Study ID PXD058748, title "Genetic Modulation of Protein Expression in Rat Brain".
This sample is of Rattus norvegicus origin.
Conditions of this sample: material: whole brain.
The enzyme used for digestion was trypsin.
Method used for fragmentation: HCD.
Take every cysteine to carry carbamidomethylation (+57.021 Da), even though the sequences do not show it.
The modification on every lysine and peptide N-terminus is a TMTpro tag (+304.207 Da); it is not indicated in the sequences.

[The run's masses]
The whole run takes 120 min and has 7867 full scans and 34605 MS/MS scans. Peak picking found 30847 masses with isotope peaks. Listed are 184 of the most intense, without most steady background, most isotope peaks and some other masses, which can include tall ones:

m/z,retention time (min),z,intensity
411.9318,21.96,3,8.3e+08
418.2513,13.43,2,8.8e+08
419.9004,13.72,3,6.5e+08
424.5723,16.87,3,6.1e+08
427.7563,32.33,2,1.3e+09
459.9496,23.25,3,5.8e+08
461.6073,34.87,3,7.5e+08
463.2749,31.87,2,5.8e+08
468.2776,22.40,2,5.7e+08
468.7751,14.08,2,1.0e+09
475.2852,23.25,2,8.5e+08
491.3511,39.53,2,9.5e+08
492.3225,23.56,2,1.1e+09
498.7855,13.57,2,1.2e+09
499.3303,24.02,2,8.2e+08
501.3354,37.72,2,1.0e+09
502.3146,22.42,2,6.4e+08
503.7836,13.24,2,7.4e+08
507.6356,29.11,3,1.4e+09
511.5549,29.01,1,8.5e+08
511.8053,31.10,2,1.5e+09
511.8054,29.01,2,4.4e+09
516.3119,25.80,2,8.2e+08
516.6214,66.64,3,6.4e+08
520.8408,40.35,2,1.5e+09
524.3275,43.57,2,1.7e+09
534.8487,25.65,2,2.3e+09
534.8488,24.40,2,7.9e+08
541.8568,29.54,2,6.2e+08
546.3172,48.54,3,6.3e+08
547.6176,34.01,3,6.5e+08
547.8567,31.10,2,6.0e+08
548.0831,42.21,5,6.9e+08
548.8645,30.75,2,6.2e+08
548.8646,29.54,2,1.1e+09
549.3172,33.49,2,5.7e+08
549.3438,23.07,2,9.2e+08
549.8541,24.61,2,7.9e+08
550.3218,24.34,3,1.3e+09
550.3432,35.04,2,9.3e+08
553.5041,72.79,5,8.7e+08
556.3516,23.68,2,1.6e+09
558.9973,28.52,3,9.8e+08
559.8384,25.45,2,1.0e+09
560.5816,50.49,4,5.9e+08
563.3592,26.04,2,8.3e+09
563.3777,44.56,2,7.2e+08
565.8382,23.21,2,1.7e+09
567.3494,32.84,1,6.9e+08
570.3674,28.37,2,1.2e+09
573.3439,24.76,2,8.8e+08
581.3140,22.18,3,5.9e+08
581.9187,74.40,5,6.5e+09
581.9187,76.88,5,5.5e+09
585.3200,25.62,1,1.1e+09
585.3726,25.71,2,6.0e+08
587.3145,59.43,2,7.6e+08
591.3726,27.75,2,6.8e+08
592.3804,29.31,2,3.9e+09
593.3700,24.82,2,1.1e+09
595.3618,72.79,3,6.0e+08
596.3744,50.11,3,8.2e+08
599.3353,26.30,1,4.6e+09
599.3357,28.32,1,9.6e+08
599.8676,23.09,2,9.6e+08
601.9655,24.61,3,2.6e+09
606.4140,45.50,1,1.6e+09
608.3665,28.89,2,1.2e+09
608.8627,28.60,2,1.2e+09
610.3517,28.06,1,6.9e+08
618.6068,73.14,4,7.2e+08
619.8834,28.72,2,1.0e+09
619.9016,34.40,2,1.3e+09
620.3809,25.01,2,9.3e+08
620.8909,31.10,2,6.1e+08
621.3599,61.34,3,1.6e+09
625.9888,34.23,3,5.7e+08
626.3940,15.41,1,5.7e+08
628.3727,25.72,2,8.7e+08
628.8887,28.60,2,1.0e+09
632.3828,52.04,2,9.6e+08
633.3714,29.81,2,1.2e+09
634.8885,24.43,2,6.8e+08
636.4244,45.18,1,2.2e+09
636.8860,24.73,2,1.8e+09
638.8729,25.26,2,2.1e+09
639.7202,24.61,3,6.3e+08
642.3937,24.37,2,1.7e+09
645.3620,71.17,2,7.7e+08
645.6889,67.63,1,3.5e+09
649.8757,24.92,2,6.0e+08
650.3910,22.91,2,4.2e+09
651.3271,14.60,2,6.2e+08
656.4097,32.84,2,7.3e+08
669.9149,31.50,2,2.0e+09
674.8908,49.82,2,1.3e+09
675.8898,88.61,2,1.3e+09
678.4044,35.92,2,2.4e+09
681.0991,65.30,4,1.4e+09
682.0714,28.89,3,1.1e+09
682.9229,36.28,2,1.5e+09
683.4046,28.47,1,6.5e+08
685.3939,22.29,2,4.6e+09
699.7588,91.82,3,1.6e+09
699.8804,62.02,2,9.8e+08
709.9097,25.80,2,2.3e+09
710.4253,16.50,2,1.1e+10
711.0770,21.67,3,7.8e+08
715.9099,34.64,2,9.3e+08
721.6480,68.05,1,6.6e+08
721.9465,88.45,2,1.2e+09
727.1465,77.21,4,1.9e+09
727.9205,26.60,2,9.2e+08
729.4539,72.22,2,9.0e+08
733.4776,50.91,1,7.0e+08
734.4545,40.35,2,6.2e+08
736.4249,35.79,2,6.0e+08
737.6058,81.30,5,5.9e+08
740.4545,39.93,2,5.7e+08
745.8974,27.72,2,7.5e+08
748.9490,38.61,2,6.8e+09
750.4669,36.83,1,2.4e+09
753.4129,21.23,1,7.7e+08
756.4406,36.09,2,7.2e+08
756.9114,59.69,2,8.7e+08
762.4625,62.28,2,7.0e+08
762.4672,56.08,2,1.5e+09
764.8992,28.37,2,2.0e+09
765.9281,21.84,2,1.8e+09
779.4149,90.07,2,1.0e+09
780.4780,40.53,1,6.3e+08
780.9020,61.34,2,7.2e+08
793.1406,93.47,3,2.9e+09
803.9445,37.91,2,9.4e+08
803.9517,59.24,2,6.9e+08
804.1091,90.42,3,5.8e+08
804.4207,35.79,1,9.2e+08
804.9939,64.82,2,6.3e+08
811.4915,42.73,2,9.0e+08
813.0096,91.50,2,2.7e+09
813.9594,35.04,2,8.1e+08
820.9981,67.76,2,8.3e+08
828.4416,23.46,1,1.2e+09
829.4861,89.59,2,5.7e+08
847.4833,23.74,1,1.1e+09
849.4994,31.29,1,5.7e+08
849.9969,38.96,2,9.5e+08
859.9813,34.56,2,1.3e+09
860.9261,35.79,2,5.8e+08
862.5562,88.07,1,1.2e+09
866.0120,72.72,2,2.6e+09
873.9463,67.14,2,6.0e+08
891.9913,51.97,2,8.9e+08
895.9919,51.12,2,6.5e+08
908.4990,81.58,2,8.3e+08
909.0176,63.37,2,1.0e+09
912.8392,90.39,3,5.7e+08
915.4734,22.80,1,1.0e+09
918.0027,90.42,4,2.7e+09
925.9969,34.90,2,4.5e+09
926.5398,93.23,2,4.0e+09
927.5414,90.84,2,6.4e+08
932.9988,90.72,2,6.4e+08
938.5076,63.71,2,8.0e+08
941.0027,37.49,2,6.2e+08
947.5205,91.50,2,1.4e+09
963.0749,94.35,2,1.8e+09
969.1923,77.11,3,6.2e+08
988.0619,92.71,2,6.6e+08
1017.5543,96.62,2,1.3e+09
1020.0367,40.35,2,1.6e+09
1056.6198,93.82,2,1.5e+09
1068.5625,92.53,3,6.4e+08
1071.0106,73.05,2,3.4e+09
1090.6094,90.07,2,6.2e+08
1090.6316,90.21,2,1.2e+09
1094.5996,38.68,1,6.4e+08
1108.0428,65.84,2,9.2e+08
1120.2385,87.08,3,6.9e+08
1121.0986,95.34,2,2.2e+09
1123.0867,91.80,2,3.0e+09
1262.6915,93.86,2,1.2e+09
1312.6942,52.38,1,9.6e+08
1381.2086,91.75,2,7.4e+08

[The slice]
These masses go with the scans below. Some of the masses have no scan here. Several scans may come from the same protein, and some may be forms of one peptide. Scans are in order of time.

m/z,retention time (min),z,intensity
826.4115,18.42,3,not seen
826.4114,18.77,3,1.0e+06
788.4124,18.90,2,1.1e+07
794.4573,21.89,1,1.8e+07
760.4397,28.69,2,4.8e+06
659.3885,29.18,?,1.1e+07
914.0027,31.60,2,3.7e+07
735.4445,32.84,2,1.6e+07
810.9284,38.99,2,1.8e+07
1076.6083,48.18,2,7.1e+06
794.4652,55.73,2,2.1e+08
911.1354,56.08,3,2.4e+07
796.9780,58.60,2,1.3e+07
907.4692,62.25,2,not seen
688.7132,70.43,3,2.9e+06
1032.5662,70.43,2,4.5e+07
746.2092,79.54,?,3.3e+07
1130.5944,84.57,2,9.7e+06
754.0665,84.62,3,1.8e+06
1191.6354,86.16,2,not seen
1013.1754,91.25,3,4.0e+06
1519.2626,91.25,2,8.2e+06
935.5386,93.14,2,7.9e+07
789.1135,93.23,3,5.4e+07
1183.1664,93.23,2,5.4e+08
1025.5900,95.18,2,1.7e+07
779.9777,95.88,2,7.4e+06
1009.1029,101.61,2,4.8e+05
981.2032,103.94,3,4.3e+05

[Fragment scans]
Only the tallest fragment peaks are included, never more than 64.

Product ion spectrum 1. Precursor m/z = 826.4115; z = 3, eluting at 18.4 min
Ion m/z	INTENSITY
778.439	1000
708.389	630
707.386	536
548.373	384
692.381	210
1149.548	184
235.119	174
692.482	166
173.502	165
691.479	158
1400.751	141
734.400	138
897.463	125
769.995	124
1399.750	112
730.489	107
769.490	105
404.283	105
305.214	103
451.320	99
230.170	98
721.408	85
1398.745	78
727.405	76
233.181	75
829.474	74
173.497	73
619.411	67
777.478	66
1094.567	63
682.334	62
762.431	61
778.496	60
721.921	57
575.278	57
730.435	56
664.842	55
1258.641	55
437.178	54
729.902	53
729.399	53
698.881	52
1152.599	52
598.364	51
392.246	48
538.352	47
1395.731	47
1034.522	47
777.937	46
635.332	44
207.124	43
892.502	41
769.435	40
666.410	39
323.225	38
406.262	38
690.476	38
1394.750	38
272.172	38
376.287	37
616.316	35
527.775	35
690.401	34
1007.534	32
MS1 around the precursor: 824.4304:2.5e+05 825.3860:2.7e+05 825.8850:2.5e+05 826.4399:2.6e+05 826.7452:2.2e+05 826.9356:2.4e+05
Assignment: SEGGVYHDPHSDDGTAPK, 99%
Explained peaks: 305.214 [cleaved tag]; 392.246 [b1]; 437.178 [internal DPHS]; 451.320 [y1]; 548.373 [y2]; 575.278 [b8(2+)]; 616.316 [y9(2+)]; 619.411 [y3]; 635.332 [b4]; 664.842 [y10(2+)]; 734.400 [b5]; 777.478 [y5]; 892.502 [y6]; 897.463 [b6]; 1007.534 [y7]; 1034.522 [b7]; 1094.567 [y8]; 1149.548 [b8]

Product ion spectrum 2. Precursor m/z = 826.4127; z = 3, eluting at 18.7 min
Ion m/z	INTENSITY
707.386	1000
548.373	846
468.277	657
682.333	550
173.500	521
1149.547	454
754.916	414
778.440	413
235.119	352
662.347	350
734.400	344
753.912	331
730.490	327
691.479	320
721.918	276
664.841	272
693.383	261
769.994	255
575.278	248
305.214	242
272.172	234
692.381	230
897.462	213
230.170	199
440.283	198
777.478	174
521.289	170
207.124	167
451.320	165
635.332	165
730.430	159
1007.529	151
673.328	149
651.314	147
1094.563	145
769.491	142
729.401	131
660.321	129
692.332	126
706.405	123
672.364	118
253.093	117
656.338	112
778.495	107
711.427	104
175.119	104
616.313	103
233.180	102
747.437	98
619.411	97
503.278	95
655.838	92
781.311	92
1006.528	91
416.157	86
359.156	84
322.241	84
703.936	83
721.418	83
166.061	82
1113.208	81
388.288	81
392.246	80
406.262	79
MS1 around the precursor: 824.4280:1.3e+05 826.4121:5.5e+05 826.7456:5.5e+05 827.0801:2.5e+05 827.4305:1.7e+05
Same precursor as scan 1 and at about the same time. The peaks in common include that scan's y1, y2, y3, y5, y7, y8, y9(2+) and y10(2+).
Assignment: SEGGVYHDPHSDDGTAPK, 99%
Explained peaks: 305.214 [cleaved tag]; 392.246 [b1]; 416.157 [internal YHD]; 451.320 [y1]; 503.278 [b2-H2O]; 521.289 [b2]; 548.373 [y2]; 575.278 [b8(2+)]; 616.313 [y9(2+)]; 619.411 [y3]; 635.332 [b4]; 655.838 [y10-H2O(2+)]; 656.338 [y10-H2O(2+)+i]; 664.841 [y10(2+)]; 692.332 [b10(2+)]; 706.405 [a5]; 734.400 [b5]; 777.478 [y5]; 897.462 [b6]; 1007.529 [y7]; 1094.563 [y8]; 1149.547 [b8]

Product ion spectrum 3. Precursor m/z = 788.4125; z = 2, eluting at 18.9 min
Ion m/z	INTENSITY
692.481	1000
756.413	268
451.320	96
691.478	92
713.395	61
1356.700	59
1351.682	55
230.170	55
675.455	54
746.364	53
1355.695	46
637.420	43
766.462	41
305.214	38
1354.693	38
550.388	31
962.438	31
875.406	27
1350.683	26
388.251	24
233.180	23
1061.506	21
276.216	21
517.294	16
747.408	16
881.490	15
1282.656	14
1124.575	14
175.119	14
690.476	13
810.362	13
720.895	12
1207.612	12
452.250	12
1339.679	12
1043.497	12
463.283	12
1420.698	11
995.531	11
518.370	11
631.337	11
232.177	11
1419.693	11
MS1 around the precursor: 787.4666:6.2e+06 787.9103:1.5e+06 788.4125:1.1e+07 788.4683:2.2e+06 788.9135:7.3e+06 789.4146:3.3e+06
Assignment: M[Oxidation]ENDESVK, 90%
Explained peaks: 305.214 [cleaved tag]; 451.320 [y1]; 452.250 [b1]; 517.294 [b2-CH4SO]; 550.388 [y2]; 631.337 [b3-CH4SO]; 637.420 [y3]; 746.364 [b4-CH4SO]; 756.413 [prec-CH4SO(2+)]; 766.462 [y4]; 810.362 [b4]; 875.406 [b5-CH4SO]; 881.490 [y5]; 962.438 [b6-CH4SO]; 995.531 [y6]; 1061.506 [b7-CH4SO]; 1124.575 [y7]

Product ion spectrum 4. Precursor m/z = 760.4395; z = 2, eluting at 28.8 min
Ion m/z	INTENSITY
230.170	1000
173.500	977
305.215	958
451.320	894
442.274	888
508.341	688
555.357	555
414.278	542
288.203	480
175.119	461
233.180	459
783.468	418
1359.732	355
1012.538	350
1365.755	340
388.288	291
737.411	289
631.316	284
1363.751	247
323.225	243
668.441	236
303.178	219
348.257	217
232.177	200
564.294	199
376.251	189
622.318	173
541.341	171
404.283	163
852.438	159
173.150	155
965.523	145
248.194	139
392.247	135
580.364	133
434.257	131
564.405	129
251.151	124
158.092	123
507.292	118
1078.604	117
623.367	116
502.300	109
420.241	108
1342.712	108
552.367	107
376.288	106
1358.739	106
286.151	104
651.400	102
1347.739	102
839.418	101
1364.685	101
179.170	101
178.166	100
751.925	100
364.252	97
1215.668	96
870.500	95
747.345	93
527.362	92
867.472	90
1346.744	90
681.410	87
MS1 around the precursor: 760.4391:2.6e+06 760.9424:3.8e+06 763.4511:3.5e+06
Assignment: HLLDNDGK, 99%
Explained peaks: 305.215 [cleaved tag]; 414.278 [a1]; 442.274 [b1]; 451.320 [y1]; 508.341 [y2]; 527.362 [a2]; 555.357 [b2]; 623.367 [y3]; 668.441 [b3]; 737.411 [y4]; 751.925 [prec-NH3(2+)]; 783.468 [b4]; 852.438 [y5]; 965.523 [y6]; 1012.538 [b6]; 1078.604 [y7]

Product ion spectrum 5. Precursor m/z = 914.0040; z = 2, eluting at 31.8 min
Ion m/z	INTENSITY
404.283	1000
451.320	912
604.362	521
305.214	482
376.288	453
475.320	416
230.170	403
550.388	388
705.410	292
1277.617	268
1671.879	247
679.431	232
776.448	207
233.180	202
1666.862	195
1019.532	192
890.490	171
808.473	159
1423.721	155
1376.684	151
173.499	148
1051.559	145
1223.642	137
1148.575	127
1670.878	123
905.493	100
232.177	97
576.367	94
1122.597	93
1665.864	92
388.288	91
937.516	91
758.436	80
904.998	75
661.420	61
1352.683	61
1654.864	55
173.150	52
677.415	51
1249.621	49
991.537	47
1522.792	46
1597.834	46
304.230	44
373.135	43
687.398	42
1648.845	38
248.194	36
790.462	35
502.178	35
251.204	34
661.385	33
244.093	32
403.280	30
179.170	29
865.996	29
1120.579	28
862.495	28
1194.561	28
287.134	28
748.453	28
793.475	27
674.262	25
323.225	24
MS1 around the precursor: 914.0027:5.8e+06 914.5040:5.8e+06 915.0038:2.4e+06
Assignment: VAETANEEEVK, 99%
Explained peaks: 244.093 [internal NE]; 287.134 [internal TAN]; 305.214 [cleaved tag]; 373.135 [internal NEE]; 376.288 [a1]; 404.283 [b1]; 451.320 [y1]; 475.320 [b2]; 502.178 [internal NEEE]; 550.388 [y2]; 576.367 [a3]; 604.362 [b3]; 661.420 [y3-H2O]; 677.415 [a4]; 679.431 [y3]; 687.398 [b4-H2O]; 705.410 [b4]; 748.453 [a5]; 758.436 [b5-H2O]; 776.448 [b5]; 790.462 [y4-H2O]; 808.473 [y4]; 862.495 [a6]; 890.490 [b6]; 904.998 [prec-H2O(2+)]; 905.493 [prec-NH3(2+)]; 937.516 [y5]; 991.537 [a7]; 1019.532 [b7]; 1051.559 [y6]; 1120.579 [a8]; 1122.597 [y7]; 1148.575 [b8]; 1223.642 [y8]; 1249.621 [a9]; 1277.617 [b9]; 1352.683 [y9]; 1376.684 [b10]; 1423.721 [y10]

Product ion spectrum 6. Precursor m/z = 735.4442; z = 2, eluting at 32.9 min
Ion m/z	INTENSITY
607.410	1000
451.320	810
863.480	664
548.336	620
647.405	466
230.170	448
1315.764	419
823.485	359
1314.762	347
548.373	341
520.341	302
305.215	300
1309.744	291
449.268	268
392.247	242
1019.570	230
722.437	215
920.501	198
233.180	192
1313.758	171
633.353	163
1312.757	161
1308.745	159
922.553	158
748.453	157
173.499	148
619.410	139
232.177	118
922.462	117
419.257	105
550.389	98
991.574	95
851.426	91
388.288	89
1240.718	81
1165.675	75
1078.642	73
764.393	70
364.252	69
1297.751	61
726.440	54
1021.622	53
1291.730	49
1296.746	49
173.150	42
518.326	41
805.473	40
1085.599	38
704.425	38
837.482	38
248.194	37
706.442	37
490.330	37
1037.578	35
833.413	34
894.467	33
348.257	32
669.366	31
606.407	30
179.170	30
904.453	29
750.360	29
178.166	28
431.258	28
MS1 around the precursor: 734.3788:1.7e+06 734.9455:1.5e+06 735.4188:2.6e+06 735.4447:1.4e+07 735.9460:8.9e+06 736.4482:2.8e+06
Assignment: SGVVTDGVK, 99%
Explained peaks: 305.215 [cleaved tag]; 364.252 [a1]; 392.247 [b1]; 431.258 [b2-H2O]; 449.268 [b2]; 451.320 [y1]; 520.341 [a3]; 548.336 [b3]; 550.389 [y2]; 607.410 [y3]; 619.410 [a4]; 647.405 [b4]; 704.425 [y4-H2O]; 722.437 [y4]; 726.440 [prec-H2O(2+)]; 748.453 [b5]; 805.473 [y5-H2O]; 823.485 [y5]; 863.480 [b6]; 920.501 [b7]; 922.553 [y6]; 991.574 [a8]; 1019.570 [b8]; 1021.622 [y7]; 1078.642 [y8]

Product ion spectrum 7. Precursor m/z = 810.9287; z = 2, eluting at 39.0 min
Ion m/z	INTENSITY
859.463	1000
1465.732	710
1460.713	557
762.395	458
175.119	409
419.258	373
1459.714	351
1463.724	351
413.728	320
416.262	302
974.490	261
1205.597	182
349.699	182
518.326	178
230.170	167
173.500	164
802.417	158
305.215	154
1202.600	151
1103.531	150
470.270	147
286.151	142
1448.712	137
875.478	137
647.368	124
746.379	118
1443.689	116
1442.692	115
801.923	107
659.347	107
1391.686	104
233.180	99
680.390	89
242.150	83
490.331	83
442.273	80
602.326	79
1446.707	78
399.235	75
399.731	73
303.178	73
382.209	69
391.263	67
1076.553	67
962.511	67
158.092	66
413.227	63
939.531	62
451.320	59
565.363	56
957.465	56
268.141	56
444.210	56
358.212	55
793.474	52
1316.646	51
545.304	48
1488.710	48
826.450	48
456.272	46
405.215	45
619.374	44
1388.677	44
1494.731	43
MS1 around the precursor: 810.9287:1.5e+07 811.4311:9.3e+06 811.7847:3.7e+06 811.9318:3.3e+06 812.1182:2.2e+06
Assignment: NVEDLSGGELQR, 99%
Explained peaks: 158.092 [y1-NH3]; 175.119 [y1]; 242.150 [internal LQ]; 286.151 [y2-NH3]; 303.178 [y2]; 305.215 [cleaved tag]; 391.263 [a1]; 399.235 [y3-NH3]; 416.262 [y3]; 419.258 [b1]; 490.331 [a2]; 518.326 [b2]; 545.304 [y4]; 602.326 [y5]; 619.374 [a3]; 647.368 [b3]; 659.347 [y6]; 746.379 [y7]; 762.395 [b4]; 801.923 [prec-H2O(2+)]; 802.417 [prec-NH3(2+)]; 859.463 [y8]; 875.478 [b5]; 957.465 [y9-NH3]; 962.511 [b6]; 974.490 [y9]; 1076.553 [b8]; 1103.531 [y10]; 1202.600 [y11]; 1205.597 [b9]
Looks chimeric with: HQQQLLASPGSSTIDNK (3+, m/z 811.45): 451.320 [y1]; 565.363 [y2]; 680.390 [y3]; 793.474 [y4]; 826.450 [b4]; 939.531 [b5]

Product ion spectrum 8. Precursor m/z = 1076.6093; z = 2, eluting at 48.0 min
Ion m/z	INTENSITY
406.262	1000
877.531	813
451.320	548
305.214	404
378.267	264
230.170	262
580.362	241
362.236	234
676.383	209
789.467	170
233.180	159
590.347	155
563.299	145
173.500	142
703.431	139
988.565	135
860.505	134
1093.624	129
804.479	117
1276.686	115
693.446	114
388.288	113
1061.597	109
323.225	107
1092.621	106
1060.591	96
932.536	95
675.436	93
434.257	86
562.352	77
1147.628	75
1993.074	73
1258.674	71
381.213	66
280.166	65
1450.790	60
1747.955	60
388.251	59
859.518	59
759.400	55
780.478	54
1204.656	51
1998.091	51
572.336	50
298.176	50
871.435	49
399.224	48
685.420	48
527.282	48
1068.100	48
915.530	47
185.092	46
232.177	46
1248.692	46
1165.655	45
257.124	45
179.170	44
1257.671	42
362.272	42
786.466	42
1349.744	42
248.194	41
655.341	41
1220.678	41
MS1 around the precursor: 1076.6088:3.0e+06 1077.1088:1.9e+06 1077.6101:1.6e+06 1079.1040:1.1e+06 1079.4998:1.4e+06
Assignment: TPSLTQQSQPSLEK, 99%
Explained peaks: 185.092 [internal PS]; 257.124 [internal QQ]; 280.166 [internal PSL-H2O]; 298.176 [internal PSL]; 305.214 [cleaved tag]; 378.267 [a1]; 399.224 [internal PSLT]; 406.262 [b1]; 451.320 [y1]; 527.282 [internal PSLTQ]; 562.352 [a3]; 572.336 [b3-H2O]; 580.362 [y2]; 590.347 [b3]; 655.341 [internal PSLTQQ]; 675.436 [y3-H2O]; 685.420 [b4-H2O]; 693.446 [y3]; 703.431 [b4]; 780.478 [y4]; 786.466 [b5-H2O]; 804.479 [b5]; 859.518 [y5-H2O]; 860.505 [y5-NH3]; 877.531 [y5]; 932.536 [b6]; 988.565 [y6-NH3]; 1060.591 [b7]; 1061.597 [b7+i]; 1068.100 [prec-NH3(2+)]; 1092.621 [y7]; 1093.624 [y7+i]; 1147.628 [b8]; 1220.678 [y8]; 1257.671 [b9-H2O]

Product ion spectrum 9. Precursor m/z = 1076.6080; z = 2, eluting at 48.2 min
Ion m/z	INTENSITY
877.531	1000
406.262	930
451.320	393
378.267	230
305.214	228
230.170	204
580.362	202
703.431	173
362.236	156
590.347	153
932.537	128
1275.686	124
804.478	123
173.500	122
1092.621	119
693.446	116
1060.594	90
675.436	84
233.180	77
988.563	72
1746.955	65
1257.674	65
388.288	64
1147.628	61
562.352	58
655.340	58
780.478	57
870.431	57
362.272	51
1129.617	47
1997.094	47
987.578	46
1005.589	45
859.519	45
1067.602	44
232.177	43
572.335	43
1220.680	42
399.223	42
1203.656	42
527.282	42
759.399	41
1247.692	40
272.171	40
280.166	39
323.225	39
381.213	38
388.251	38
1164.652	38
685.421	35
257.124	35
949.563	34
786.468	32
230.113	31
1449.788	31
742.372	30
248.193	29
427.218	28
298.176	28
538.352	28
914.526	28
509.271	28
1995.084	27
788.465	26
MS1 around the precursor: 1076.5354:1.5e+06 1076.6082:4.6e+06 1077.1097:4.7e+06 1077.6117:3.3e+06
Same precursor as scan 8 and at about the same time. The peaks in common include scan 8's b8, y1, y2, y3, y4, y5, y7 and y8.
Assignment: TPSLTQQSQPSLEK, 99%
Explained peaks: 230.113 [internal TQ]; 257.124 [internal QQ]; 280.166 [internal PSL-H2O]; 298.176 [internal PSL]; 305.214 [cleaved tag]; 378.267 [a1]; 399.223 [internal PSLT]; 406.262 [b1]; 427.218 [internal PSLE]; 451.320 [y1]; 527.282 [internal PSLTQ]; 562.352 [a3]; 572.335 [b3-H2O]; 580.362 [y2]; 590.347 [b3]; 655.340 [internal PSLTQQ]; 675.436 [y3-H2O]; 685.421 [b4-H2O]; 693.446 [y3]; 703.431 [b4]; 780.478 [y4]; 786.468 [b5-H2O]; 804.478 [b5]; 859.519 [y5-H2O]; 877.531 [y5]; 914.526 [b6-H2O]; 932.537 [b6]; 987.578 [y6-H2O]; 988.563 [y6-NH3]; 1005.589 [y6]; 1060.594 [b7]; 1067.602 [prec-H2O(2+)]; 1092.621 [y7]; 1129.617 [b8-H2O]; 1147.628 [b8]; 1203.656 [y8-NH3]; 1220.680 [y8]; 1247.692 [a9]; 1257.674 [b9-H2O]; 1275.686 [b9]; 1449.788 [y10]; 1746.955 [y13]

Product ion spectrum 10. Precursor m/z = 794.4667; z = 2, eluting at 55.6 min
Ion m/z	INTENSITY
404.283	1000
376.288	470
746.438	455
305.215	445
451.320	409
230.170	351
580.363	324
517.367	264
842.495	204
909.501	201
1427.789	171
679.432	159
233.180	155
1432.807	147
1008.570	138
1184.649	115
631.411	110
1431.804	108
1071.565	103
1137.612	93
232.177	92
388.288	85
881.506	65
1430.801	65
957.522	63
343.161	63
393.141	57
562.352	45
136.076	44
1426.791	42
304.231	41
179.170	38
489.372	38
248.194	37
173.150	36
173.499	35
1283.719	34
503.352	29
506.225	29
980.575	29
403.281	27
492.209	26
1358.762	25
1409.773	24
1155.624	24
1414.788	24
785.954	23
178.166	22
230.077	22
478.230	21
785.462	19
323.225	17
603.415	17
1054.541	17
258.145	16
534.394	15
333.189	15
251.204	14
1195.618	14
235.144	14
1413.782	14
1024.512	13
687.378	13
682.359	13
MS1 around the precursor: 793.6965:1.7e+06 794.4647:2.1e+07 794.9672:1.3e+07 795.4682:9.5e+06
Assignment: VINDYVEK, 99%
Explained peaks: 136.076 [Y immonium]; 230.077 [internal ND]; 305.215 [cleaved tag]; 343.161 [internal IND]; 376.288 [a1]; 393.141 [internal NDY]; 404.283 [b1]; 451.320 [y1]; 489.372 [a2]; 492.209 [internal NDYV]; 506.225 [internal INDY]; 517.367 [b2]; 562.352 [y2-H2O]; 580.363 [y2]; 603.415 [a3]; 631.411 [b3]; 679.432 [y3]; 746.438 [b4]; 785.462 [prec-H2O(2+)]; 785.954 [prec-NH3(2+)]; 842.495 [y4]; 881.506 [a5]; 909.501 [b5]; 957.522 [y5]; 980.575 [a6]; 1008.570 [b6]; 1054.541 [y6-NH3]; 1071.565 [y6]; 1137.612 [b7]; 1184.649 [y7]

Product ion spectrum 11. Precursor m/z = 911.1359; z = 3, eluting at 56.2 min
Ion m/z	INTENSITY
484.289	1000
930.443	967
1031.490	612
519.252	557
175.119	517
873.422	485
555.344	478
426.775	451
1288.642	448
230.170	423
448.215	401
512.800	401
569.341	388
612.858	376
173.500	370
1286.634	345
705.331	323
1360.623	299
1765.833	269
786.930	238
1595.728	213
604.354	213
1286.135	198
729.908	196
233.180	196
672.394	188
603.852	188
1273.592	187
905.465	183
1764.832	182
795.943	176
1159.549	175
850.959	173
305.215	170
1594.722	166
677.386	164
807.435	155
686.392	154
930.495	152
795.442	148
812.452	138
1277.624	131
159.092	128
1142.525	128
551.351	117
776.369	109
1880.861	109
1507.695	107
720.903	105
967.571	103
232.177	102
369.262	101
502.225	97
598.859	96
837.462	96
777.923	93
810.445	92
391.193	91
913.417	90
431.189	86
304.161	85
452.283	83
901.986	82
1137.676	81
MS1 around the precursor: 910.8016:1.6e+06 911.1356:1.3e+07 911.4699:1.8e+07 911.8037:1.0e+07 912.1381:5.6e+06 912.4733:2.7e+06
Assignment: KDDGISFSNQTGPAWAGSER, 99%
Explained peaks: 159.092 [W immonium]; 175.119 [y1]; 304.161 [y2]; 305.215 [cleaved tag]; 369.262 [b1(2+)]; 391.193 [y3]; 426.775 [b2(2+)]; 431.189 [y4-NH3]; 448.215 [y4]; 484.289 [b3(2+)]; 502.225 [y5-NH3]; 512.800 [b4(2+)]; 519.252 [y5]; 569.341 [b5(2+)]; 603.852 [b6-H2O(2+)]; 604.354 [b6-H2O(2+)+i]; 612.858 [b6(2+)]; 677.386 [b7-H2O(2+)]; 686.392 [b7(2+)]; 705.331 [y6]; 720.903 [b8-H2O(2+)]; 729.908 [b8(2+)]; 776.369 [y7]; 777.923 [b9-H2O(2+)]; 786.930 [b9(2+)]; 850.959 [b10(2+)]; 873.422 [y8]; 905.465 [prec-NH3(3+)]; 913.417 [y9-NH3]; 930.443 [y9]; 967.571 [b3]; 1031.490 [y10]; 1137.676 [b5]; 1142.525 [y11-NH3]; 1159.549 [y11]; 1273.592 [y12]; 1360.623 [y13]; 1507.695 [y14]; 1594.722 [y15]; 1595.728 [y15+i]; 1764.832 [y17]; 1765.833 [y17+i]

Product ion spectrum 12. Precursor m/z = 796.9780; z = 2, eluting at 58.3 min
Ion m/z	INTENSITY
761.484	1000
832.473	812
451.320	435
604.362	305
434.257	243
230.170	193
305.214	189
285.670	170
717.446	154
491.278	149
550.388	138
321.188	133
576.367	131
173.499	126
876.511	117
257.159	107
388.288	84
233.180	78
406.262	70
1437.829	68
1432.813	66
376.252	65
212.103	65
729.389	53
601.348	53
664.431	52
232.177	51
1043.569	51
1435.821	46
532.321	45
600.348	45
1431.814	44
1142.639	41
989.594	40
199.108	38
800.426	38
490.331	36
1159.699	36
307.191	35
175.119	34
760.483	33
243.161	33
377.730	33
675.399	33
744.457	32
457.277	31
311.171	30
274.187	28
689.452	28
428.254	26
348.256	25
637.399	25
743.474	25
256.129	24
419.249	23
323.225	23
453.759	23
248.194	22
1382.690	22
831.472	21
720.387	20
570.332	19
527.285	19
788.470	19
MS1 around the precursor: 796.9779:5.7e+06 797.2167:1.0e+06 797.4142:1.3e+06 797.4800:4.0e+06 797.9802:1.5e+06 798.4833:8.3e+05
Assignment: EGLLDPNVK, 99%
Explained peaks: 212.103 [internal PN]; 305.214 [cleaved tag]; 311.171 [internal PNV]; 406.262 [a1]; 434.257 [b1]; 451.320 [y1]; 491.278 [b2]; 550.388 [y2]; 576.367 [a3]; 604.362 [b3]; 664.431 [y3]; 689.452 [a4]; 717.446 [b4]; 743.474 [y4-H2O]; 744.457 [y4-NH3]; 761.484 [y4]; 788.470 [prec-NH3(2+)]; 832.473 [b5]; 876.511 [y5]; 989.594 [y6]; 1043.569 [b7]; 1142.639 [b8]; 1159.699 [y8]

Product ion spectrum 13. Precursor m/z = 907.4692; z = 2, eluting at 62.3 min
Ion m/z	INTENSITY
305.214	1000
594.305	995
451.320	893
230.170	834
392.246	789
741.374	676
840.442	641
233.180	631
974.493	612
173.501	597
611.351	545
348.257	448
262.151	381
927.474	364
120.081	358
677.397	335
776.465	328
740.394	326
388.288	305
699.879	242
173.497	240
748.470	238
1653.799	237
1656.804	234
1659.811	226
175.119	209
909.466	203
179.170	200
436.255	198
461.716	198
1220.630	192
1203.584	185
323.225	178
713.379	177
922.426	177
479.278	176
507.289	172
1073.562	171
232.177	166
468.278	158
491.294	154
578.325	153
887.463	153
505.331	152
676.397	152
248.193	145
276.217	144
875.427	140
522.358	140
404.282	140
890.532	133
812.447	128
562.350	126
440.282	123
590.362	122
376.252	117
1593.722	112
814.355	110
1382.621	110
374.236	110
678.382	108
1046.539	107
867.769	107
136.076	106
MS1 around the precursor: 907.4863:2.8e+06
Assignment: SSDFVSFECK, 99%
Explained peaks: 120.081 [F immonium]; 305.214 [cleaved tag]; 392.246 [b1]; 451.320 [y1]; 479.278 [b2]; 594.305 [b3]; 611.351 [y2]; 713.379 [a4]; 740.394 [y3]; 741.374 [b4]; 812.447 [a5]; 840.442 [b5]; 887.463 [y4]; 909.466 [b6-H2O]; 927.474 [b6]; 974.493 [y5]; 1073.562 [y6]; 1203.584 [b8]; 1220.630 [y7]

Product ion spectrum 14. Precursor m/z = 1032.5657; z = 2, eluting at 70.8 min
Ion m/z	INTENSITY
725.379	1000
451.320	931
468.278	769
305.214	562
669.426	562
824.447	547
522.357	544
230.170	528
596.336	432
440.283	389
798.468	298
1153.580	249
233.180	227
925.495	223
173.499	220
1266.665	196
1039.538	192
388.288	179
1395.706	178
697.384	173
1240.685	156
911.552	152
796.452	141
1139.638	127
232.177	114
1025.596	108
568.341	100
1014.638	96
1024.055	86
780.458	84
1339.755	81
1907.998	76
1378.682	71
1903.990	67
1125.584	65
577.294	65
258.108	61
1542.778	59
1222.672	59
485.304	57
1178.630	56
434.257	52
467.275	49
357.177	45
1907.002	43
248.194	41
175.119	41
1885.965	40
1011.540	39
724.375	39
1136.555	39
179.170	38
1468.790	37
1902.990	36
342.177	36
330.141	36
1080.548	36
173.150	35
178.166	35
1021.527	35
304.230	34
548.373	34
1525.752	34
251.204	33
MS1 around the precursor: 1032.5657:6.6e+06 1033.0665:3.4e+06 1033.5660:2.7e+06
Assignment: YQEVTNNLEFAK, 99%
Explained peaks: 258.108 [internal QE]; 305.214 [cleaved tag]; 330.141 [internal TNN]; 342.177 [internal NNL]; 357.177 [internal QEV]; 440.283 [a1]; 451.320 [y1]; 468.278 [b1]; 522.357 [y2]; 568.341 [a2]; 596.336 [b2]; 669.426 [y3]; 697.384 [a3]; 725.379 [b3]; 780.458 [y4-H2O]; 796.452 [a4]; 798.468 [y4]; 824.447 [b4]; 911.552 [y5]; 925.495 [b5]; 1011.540 [a6]; 1021.527 [b6-H2O]; 1024.055 [prec-NH3(2+)]; 1025.596 [y6]; 1039.538 [b6]; 1125.584 [a7]; 1136.555 [b7-NH3]; 1139.638 [y7]; 1153.580 [b7]; 1222.672 [y8-H2O]; 1240.685 [y8]; 1266.665 [b8]; 1339.755 [y9]; 1378.682 [b9-NH3]; 1395.706 [b9]; 1468.790 [y10]; 1525.752 [b10-NH3]; 1542.778 [b10]

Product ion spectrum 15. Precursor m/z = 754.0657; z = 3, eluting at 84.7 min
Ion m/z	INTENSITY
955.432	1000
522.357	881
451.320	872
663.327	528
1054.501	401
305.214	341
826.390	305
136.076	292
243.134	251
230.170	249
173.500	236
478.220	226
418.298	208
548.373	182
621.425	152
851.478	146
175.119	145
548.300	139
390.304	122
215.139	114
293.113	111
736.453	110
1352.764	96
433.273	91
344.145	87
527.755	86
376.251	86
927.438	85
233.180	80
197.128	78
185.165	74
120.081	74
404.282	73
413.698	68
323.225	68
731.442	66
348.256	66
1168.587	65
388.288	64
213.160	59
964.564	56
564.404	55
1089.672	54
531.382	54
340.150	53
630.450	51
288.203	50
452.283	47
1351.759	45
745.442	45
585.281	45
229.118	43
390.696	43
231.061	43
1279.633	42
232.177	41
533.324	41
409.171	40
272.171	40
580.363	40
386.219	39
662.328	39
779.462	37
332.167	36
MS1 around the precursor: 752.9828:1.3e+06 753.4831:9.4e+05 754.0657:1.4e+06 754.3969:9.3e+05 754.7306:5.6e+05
Assignment: AGDDYEVLELDDVAK, 99%
Explained peaks: 136.076 [Y immonium]; 185.165 [internal VL-CO]; 213.160 [internal VL]; 215.139 [internal LE-CO]; 229.118 [internal EV]; 231.061 [internal DD]; 243.134 [internal LE]; 293.113 [internal YE]; 305.214 [cleaved tag]; 344.145 [internal LDD]; 348.256 [a1]; 376.251 [b1]; 433.273 [b2]; 451.320 [y1]; 522.357 [y2]; 548.300 [b3]; 621.425 [y3]; 663.327 [b4]; 736.453 [y4]; 826.390 [b5]; 851.478 [y5]; 927.438 [a6]; 955.432 [b6]; 964.564 [y6]; 1054.501 [b7]

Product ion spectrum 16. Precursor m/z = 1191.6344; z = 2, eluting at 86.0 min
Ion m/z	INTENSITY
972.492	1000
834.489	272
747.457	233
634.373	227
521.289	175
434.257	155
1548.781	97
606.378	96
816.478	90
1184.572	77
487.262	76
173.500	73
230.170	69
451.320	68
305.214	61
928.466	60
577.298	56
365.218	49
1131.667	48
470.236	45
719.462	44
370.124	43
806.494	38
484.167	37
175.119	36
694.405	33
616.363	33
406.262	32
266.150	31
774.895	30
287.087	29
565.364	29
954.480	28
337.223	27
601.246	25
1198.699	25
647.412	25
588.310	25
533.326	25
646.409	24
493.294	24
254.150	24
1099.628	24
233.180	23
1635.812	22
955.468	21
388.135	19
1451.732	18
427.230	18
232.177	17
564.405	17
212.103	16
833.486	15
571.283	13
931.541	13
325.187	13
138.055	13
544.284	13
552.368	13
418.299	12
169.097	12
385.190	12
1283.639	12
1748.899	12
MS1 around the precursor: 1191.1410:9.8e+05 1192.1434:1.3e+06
Assignment: ESLLSPPAVPDPGVMTPGSAR, 99%
Explained peaks: 169.097 [internal PA]; 175.119 [y1]; 254.150 [internal PGV]; 266.150 [internal PPA]; 305.214 [cleaved tag]; 365.218 [internal PPAV]; 385.190 [internal PGVM]; 406.262 [a1]; 434.257 [b1]; 470.236 [y5-NH3]; 487.262 [y5]; 493.294 [a2]; 521.289 [b2]; 571.283 [y6-NH3]; 577.298 [internal PPAVPD]; 588.310 [y6]; 606.378 [a3]; 616.363 [b3-H2O]; 634.373 [b3]; 719.462 [a4]; 747.457 [b4]; 774.895 [y16(2+)]; 806.494 [a5]; 816.478 [b5-H2O]; 834.489 [b5]; 931.541 [b6]; 954.480 [y10-H2O]; 955.468 [y10-NH3]; 972.492 [y10]; 1099.628 [b8]; 1184.572 [y12]; 1198.699 [b9]; 1283.639 [y13]; 1451.732 [y15]; 1548.781 [y16]; 1635.812 [y17]; 1748.899 [y18]

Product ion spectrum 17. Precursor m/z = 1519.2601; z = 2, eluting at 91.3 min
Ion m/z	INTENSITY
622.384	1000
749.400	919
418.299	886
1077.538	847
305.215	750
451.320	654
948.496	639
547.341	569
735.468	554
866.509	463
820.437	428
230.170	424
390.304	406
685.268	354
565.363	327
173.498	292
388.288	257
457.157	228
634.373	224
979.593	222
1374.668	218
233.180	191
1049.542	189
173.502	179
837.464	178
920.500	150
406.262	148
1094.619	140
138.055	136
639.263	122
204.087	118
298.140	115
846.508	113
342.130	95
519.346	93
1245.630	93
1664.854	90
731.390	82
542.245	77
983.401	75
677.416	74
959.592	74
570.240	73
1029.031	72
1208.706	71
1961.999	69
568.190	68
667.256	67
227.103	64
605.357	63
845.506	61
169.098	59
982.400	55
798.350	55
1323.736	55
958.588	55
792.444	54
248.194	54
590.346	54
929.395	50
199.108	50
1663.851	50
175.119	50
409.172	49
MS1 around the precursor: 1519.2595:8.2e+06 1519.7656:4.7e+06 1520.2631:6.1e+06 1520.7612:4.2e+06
Assignment: IESDAQEPAEPEDDLDIMLGNK, 99%
Explained peaks: 169.098 [internal PA]; 199.108 [internal EP-CO]; 227.103 [internal EP]; 298.140 [internal EPA]; 305.215 [cleaved tag]; 342.130 [internal PED]; 390.304 [a1]; 418.299 [b1]; 451.320 [y1]; 457.157 [internal PEDD]; 519.346 [a2]; 547.341 [b2]; 565.363 [y2]; 570.240 [internal PEDDL]; 605.357 [y3-NH3]; 622.384 [y3]; 634.373 [b3]; 639.263 [internal PAEPED]; 685.268 [internal PEDDLD]; 731.390 [b4-H2O]; 735.468 [y4]; 749.400 [b4]; 792.444 [a5]; 820.437 [b5]; 866.509 [y5]; 920.500 [a6]; 948.496 [b6]; 979.593 [y6]; 1049.542 [a7]; 1077.538 [b7]; 1094.619 [y7]; 1245.630 [b9]; 1374.668 [b10]; 1663.851 [y12]; 1664.854 [y12+i]

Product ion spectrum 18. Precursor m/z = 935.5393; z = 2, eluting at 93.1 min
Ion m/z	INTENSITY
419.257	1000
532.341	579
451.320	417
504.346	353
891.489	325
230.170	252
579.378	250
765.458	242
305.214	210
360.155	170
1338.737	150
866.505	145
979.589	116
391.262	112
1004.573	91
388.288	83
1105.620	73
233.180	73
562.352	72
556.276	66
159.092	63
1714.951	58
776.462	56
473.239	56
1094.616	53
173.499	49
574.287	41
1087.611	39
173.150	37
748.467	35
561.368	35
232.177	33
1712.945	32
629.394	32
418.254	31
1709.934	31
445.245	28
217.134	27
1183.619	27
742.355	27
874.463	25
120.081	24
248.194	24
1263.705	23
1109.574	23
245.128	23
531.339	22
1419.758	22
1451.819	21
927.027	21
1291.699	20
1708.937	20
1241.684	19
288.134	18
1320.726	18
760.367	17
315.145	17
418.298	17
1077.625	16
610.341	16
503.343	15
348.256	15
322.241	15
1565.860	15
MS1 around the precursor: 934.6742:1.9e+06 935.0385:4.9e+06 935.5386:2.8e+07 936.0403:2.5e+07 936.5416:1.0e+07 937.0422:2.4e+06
Assignment: NLPFDLTWQK, 99%
Explained peaks: 120.081 [F immonium]; 159.092 [W immonium]; 217.134 [internal PF-CO]; 245.128 [internal PF]; 288.134 [internal TW]; 305.214 [cleaved tag]; 315.145 [internal WQ]; 360.155 [internal PFD]; 391.262 [a1]; 419.257 [b1]; 451.320 [y1]; 473.239 [internal LPFD]; 504.346 [a2]; 532.341 [b2]; 561.368 [y2-H2O]; 562.352 [y2-NH3]; 574.287 [internal PFDLT]; 579.378 [y2]; 629.394 [b3]; 748.467 [a4]; 760.367 [internal PFDLTW]; 765.458 [y3]; 776.462 [b4]; 866.505 [y4]; 874.463 [b5-NH3]; 891.489 [b5]; 927.027 [prec-NH3(2+)]; 979.589 [y5]; 1004.573 [b6]; 1077.625 [a7]; 1087.611 [b7-H2O]; 1094.616 [y6]; 1105.620 [b7]; 1241.684 [y7]; 1263.705 [a8]; 1291.699 [b8]; 1320.726 [y8-H2O]; 1338.737 [y8]; 1419.758 [b9]; 1451.819 [y9]

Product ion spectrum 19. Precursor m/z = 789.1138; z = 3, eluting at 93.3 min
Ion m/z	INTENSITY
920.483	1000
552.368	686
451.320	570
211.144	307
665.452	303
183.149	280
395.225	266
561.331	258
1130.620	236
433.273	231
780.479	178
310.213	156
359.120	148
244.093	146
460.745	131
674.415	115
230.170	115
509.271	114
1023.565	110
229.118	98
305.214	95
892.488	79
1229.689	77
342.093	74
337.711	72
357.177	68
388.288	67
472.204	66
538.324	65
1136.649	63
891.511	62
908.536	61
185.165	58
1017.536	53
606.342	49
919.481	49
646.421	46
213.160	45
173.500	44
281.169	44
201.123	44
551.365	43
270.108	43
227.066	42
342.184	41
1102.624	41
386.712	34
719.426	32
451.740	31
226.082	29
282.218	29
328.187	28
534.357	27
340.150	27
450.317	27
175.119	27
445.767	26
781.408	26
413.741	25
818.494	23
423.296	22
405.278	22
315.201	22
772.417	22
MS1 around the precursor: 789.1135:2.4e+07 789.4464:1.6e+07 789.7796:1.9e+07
Assignment: QQLDMPLVLDQDLTK, 99%
Explained peaks: 183.149 [internal PL-CO]; 185.165 [internal LV-CO]; 201.123 [internal LD-CO]; 211.144 [internal PL]; 213.160 [internal LV]; 229.118 [internal LD]; 244.093 [internal DQ]; 305.214 [cleaved tag]; 310.213 [internal PLV]; 328.187 [internal VLD]; 342.184 [internal MPL]; 357.177 [internal QLD]; 359.120 [internal DQD]; 405.278 [a1]; 423.296 [internal PLVL]; 433.273 [b1]; 445.767 [y5-H2O(2+)]; 451.320 [y1]; 472.204 [internal LDQD]; 534.357 [y2-H2O]; 538.324 [internal PLVLD]; 552.368 [y2]; 561.331 [b2]; 646.421 [a3]; 665.452 [y3]; 674.415 [b3]; 772.417 [b4-NH3]; 780.479 [y4]; 891.511 [y5-NH3]; 892.488 [a5]; 908.536 [y5]; 920.483 [b5]; 1017.536 [b6]; 1023.565 [y6]; 1102.624 [a7]; 1130.620 [b7]; 1136.649 [y7]; 1229.689 [b8]

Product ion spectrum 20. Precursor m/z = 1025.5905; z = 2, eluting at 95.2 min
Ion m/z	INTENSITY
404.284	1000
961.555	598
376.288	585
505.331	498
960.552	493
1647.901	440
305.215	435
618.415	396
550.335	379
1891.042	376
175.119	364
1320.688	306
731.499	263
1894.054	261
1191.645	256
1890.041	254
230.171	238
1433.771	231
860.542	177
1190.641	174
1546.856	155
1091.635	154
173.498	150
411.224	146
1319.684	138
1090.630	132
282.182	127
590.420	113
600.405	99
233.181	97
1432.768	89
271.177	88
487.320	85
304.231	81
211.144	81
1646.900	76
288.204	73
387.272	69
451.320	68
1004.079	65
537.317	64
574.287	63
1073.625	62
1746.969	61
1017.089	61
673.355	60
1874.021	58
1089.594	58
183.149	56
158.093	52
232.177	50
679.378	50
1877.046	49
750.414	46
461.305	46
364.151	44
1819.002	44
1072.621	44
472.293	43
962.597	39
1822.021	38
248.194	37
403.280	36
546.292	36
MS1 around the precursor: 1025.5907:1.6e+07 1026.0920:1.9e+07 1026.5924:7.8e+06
Assignment: VTLIETEPLAEYVIR, 99%
Explained peaks: 158.093 [y1-NH3]; 175.119 [y1]; 183.149 [internal PL-CO]; 211.144 [internal PL]; 271.177 [y2-NH3]; 282.182 [internal PLA]; 288.204 [y2]; 305.215 [cleaved tag]; 364.151 [internal AEY]; 376.288 [a1]; 387.272 [y3]; 404.284 [b1]; 411.224 [internal EPLA]; 487.320 [b2-H2O]; 505.331 [b2]; 550.335 [y4]; 574.287 [internal PLAEY]; 590.420 [a3]; 600.405 [b3-H2O]; 618.415 [b3]; 673.355 [internal PLAEYV]; 679.378 [y5]; 731.499 [b4]; 750.414 [y6]; 860.542 [b5]; 960.552 [y8]; 961.555 [y8+i]; 1072.621 [b7-H2O]; 1089.594 [y9]; 1090.630 [b7]; 1091.635 [b7+i]; 1190.641 [y10]; 1191.645 [y10+i]; 1319.684 [y11]; 1432.768 [y12]; 1646.900 [y14]

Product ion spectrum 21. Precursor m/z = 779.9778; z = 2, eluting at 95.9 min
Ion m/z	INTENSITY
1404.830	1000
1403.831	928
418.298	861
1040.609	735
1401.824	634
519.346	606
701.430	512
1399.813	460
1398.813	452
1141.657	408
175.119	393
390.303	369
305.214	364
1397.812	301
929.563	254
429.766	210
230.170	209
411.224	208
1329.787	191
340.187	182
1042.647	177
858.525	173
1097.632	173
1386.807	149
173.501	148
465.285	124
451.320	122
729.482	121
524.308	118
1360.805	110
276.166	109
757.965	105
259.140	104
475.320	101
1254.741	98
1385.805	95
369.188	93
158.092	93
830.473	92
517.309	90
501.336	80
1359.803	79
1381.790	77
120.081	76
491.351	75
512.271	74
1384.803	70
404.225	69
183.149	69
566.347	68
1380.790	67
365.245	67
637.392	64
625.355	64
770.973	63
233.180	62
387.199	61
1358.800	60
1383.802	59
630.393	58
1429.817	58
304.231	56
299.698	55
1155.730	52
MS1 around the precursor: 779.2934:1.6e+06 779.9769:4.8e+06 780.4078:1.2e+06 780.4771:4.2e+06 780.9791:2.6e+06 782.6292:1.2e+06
Assignment: LTPLEALLQTR, 99%
Explained peaks: 158.092 [y1-NH3]; 175.119 [y1]; 259.140 [y2-NH3]; 276.166 [y2]; 305.214 [cleaved tag]; 340.187 [internal PLE]; 387.199 [y3-NH3]; 390.303 [a1]; 404.225 [y3]; 411.224 [internal PLEA]; 418.298 [b1]; 491.351 [a2]; 501.336 [b2-H2O]; 517.309 [y4]; 519.346 [b2]; 524.308 [internal PLEAL]; 630.393 [y5]; 637.392 [internal PLEALL]; 701.430 [y6]; 729.482 [b4]; 770.973 [prec-H2O(2+)]; 830.473 [y7]; 858.525 [b5]; 929.563 [b6]; 1040.609 [y9]; 1042.647 [b7]; 1141.657 [y10]; 1155.730 [b8]

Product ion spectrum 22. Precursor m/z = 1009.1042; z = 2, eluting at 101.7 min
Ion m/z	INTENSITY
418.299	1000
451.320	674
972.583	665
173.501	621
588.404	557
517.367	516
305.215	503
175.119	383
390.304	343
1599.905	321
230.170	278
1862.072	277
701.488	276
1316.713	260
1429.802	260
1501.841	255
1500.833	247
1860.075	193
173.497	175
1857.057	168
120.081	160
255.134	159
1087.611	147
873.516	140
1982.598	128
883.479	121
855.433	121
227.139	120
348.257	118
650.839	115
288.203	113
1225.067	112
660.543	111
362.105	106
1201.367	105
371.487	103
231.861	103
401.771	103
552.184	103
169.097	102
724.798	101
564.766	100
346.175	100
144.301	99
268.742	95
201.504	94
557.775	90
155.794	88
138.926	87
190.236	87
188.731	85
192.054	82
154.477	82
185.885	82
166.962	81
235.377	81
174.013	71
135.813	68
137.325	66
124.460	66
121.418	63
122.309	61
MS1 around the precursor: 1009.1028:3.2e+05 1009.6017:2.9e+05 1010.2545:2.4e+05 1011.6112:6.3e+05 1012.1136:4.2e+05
Assignment: LVALTQDVSAISNLIR, 99%
Explained peaks: 175.119 [y1]; 288.203 [y2]; 305.215 [cleaved tag]; 390.304 [a1]; 418.299 [b1]; 517.367 [b2]; 588.404 [b3]; 701.488 [b4]; 873.516 [y8]; 972.583 [y9]; 1087.611 [y10]; 1316.713 [y12]; 1429.802 [y13]; 1500.833 [y14]; 1501.841 [y14+i]; 1599.905 [y15]

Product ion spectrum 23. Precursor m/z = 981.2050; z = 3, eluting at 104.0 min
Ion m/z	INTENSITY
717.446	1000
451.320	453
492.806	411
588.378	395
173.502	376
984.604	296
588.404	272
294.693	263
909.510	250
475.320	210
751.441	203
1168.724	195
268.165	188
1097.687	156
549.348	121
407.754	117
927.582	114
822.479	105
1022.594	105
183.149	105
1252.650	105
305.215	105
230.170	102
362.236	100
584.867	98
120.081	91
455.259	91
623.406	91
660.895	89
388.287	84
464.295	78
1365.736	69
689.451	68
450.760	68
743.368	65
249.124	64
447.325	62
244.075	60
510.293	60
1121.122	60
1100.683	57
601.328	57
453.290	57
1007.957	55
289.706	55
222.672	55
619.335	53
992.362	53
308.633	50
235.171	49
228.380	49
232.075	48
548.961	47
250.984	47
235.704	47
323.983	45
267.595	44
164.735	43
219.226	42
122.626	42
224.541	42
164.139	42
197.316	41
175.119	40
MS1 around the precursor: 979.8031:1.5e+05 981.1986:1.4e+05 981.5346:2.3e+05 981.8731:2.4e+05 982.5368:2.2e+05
Assignment: GLLEPLGLACTFIDDISAYHK, 99%
Explained peaks: 120.081 [F immonium]; 232.075 [internal AC]; 249.124 [internal TF]; 268.165 [internal PLG]; 294.693 [y2(2+)]; 305.215 [cleaved tag]; 362.236 [b1]; 447.325 [a2]; 451.320 [y1]; 455.259 [y5(2+)]; 475.320 [b2]; 588.378 [y2]; 588.404 [b3]; 689.451 [a4]; 717.446 [b4]; 751.441 [y3]; 822.479 [y4]; 909.510 [y5]; 927.582 [b6]; 984.604 [b7]; 1022.594 [y6]; 1097.687 [b8]; 1168.724 [b9]; 1252.650 [y8]; 1365.736 [y9]

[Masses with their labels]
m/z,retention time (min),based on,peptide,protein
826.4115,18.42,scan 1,SEGGVYHDPHSDDGTAPK,Cdkl5
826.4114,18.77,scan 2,SEGGVYHDPHSDDGTAPK,Cdkl5
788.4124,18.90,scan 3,M[Oxidation]ENDESVK,Myef2
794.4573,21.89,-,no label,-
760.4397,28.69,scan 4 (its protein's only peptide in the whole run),HLLDNDGK,Cast (rests on one peptide)
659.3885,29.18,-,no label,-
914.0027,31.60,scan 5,VAETANEEEVK,Abce1
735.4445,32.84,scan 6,SGVVTDGVK,Etfb
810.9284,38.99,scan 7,NVEDLSGGELQR,Abce1
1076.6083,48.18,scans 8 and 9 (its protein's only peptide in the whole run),TPSLTQQSQPSLEK,Wnk2 (rests on one peptide)
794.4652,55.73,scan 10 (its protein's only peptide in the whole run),VINDYVEK,Serpina1 (rests on one peptide)
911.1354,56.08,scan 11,KDDGISFSNQTGPAWAGSER,Eif2s2
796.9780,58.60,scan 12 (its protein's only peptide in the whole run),EGLLDPNVK,Eri3 (rests on one peptide)
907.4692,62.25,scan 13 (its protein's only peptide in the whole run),SSDFVSFECK,Il33 (rests on one peptide)
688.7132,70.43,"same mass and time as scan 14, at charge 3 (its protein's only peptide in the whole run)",YQEVTNNLEFAK,Caprin1 (rests on one peptide)
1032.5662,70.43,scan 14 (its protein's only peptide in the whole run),YQEVTNNLEFAK,Caprin1 (rests on one peptide)
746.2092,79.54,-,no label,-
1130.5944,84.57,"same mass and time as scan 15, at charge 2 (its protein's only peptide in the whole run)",AGDDYEVLELDDVAK,Pja2 (rests on one peptide)
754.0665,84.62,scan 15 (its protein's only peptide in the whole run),AGDDYEVLELDDVAK,Pja2 (rests on one peptide)
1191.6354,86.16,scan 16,ESLLSPPAVPDPGVMTPGSAR,Cep170b
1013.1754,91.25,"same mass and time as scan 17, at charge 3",IESDAQEPAEPEDDLDIMLGNK,Eif2s2
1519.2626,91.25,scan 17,IESDAQEPAEPEDDLDIMLGNK,Eif2s2
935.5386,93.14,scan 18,NLPFDLTWQK,Myef2
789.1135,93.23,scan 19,QQLDMPLVLDQDLTK,Omp
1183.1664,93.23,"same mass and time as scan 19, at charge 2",QQLDMPLVLDQDLTK,Omp
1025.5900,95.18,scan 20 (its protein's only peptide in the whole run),VTLIETEPLAEYVIR,Ptprt (rests on one peptide)
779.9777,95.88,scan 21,LTPLEALLQTR,Birc6
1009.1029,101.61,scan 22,LVALTQDVSAISNLIR,Abca1
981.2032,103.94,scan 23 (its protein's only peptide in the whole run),GLLEPLGLACTFIDDISAYHK,Padi2 (rests on one peptide)

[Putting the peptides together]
- Scans 3 and 18: 2 peptides of Myelin expression factor 2 (Myef2, A0A0G2K402). These scans cover residues 45-52 and 520-529 of its 591 residues.
- Scans 5 and 7: 2 peptides of ATP-binding cassette sub-family E member 1 (Abce1, A6IYH8). These scans cover residues 213-224 and 333-343 of its 599 residues.
- Scans 11 and 17: 2 peptides of Eukaryotic translation initiation factor 2 subunit 2 (Eif2s2, A6KI11). These scans cover residues 103-124 and 153-172 of its 333 residues.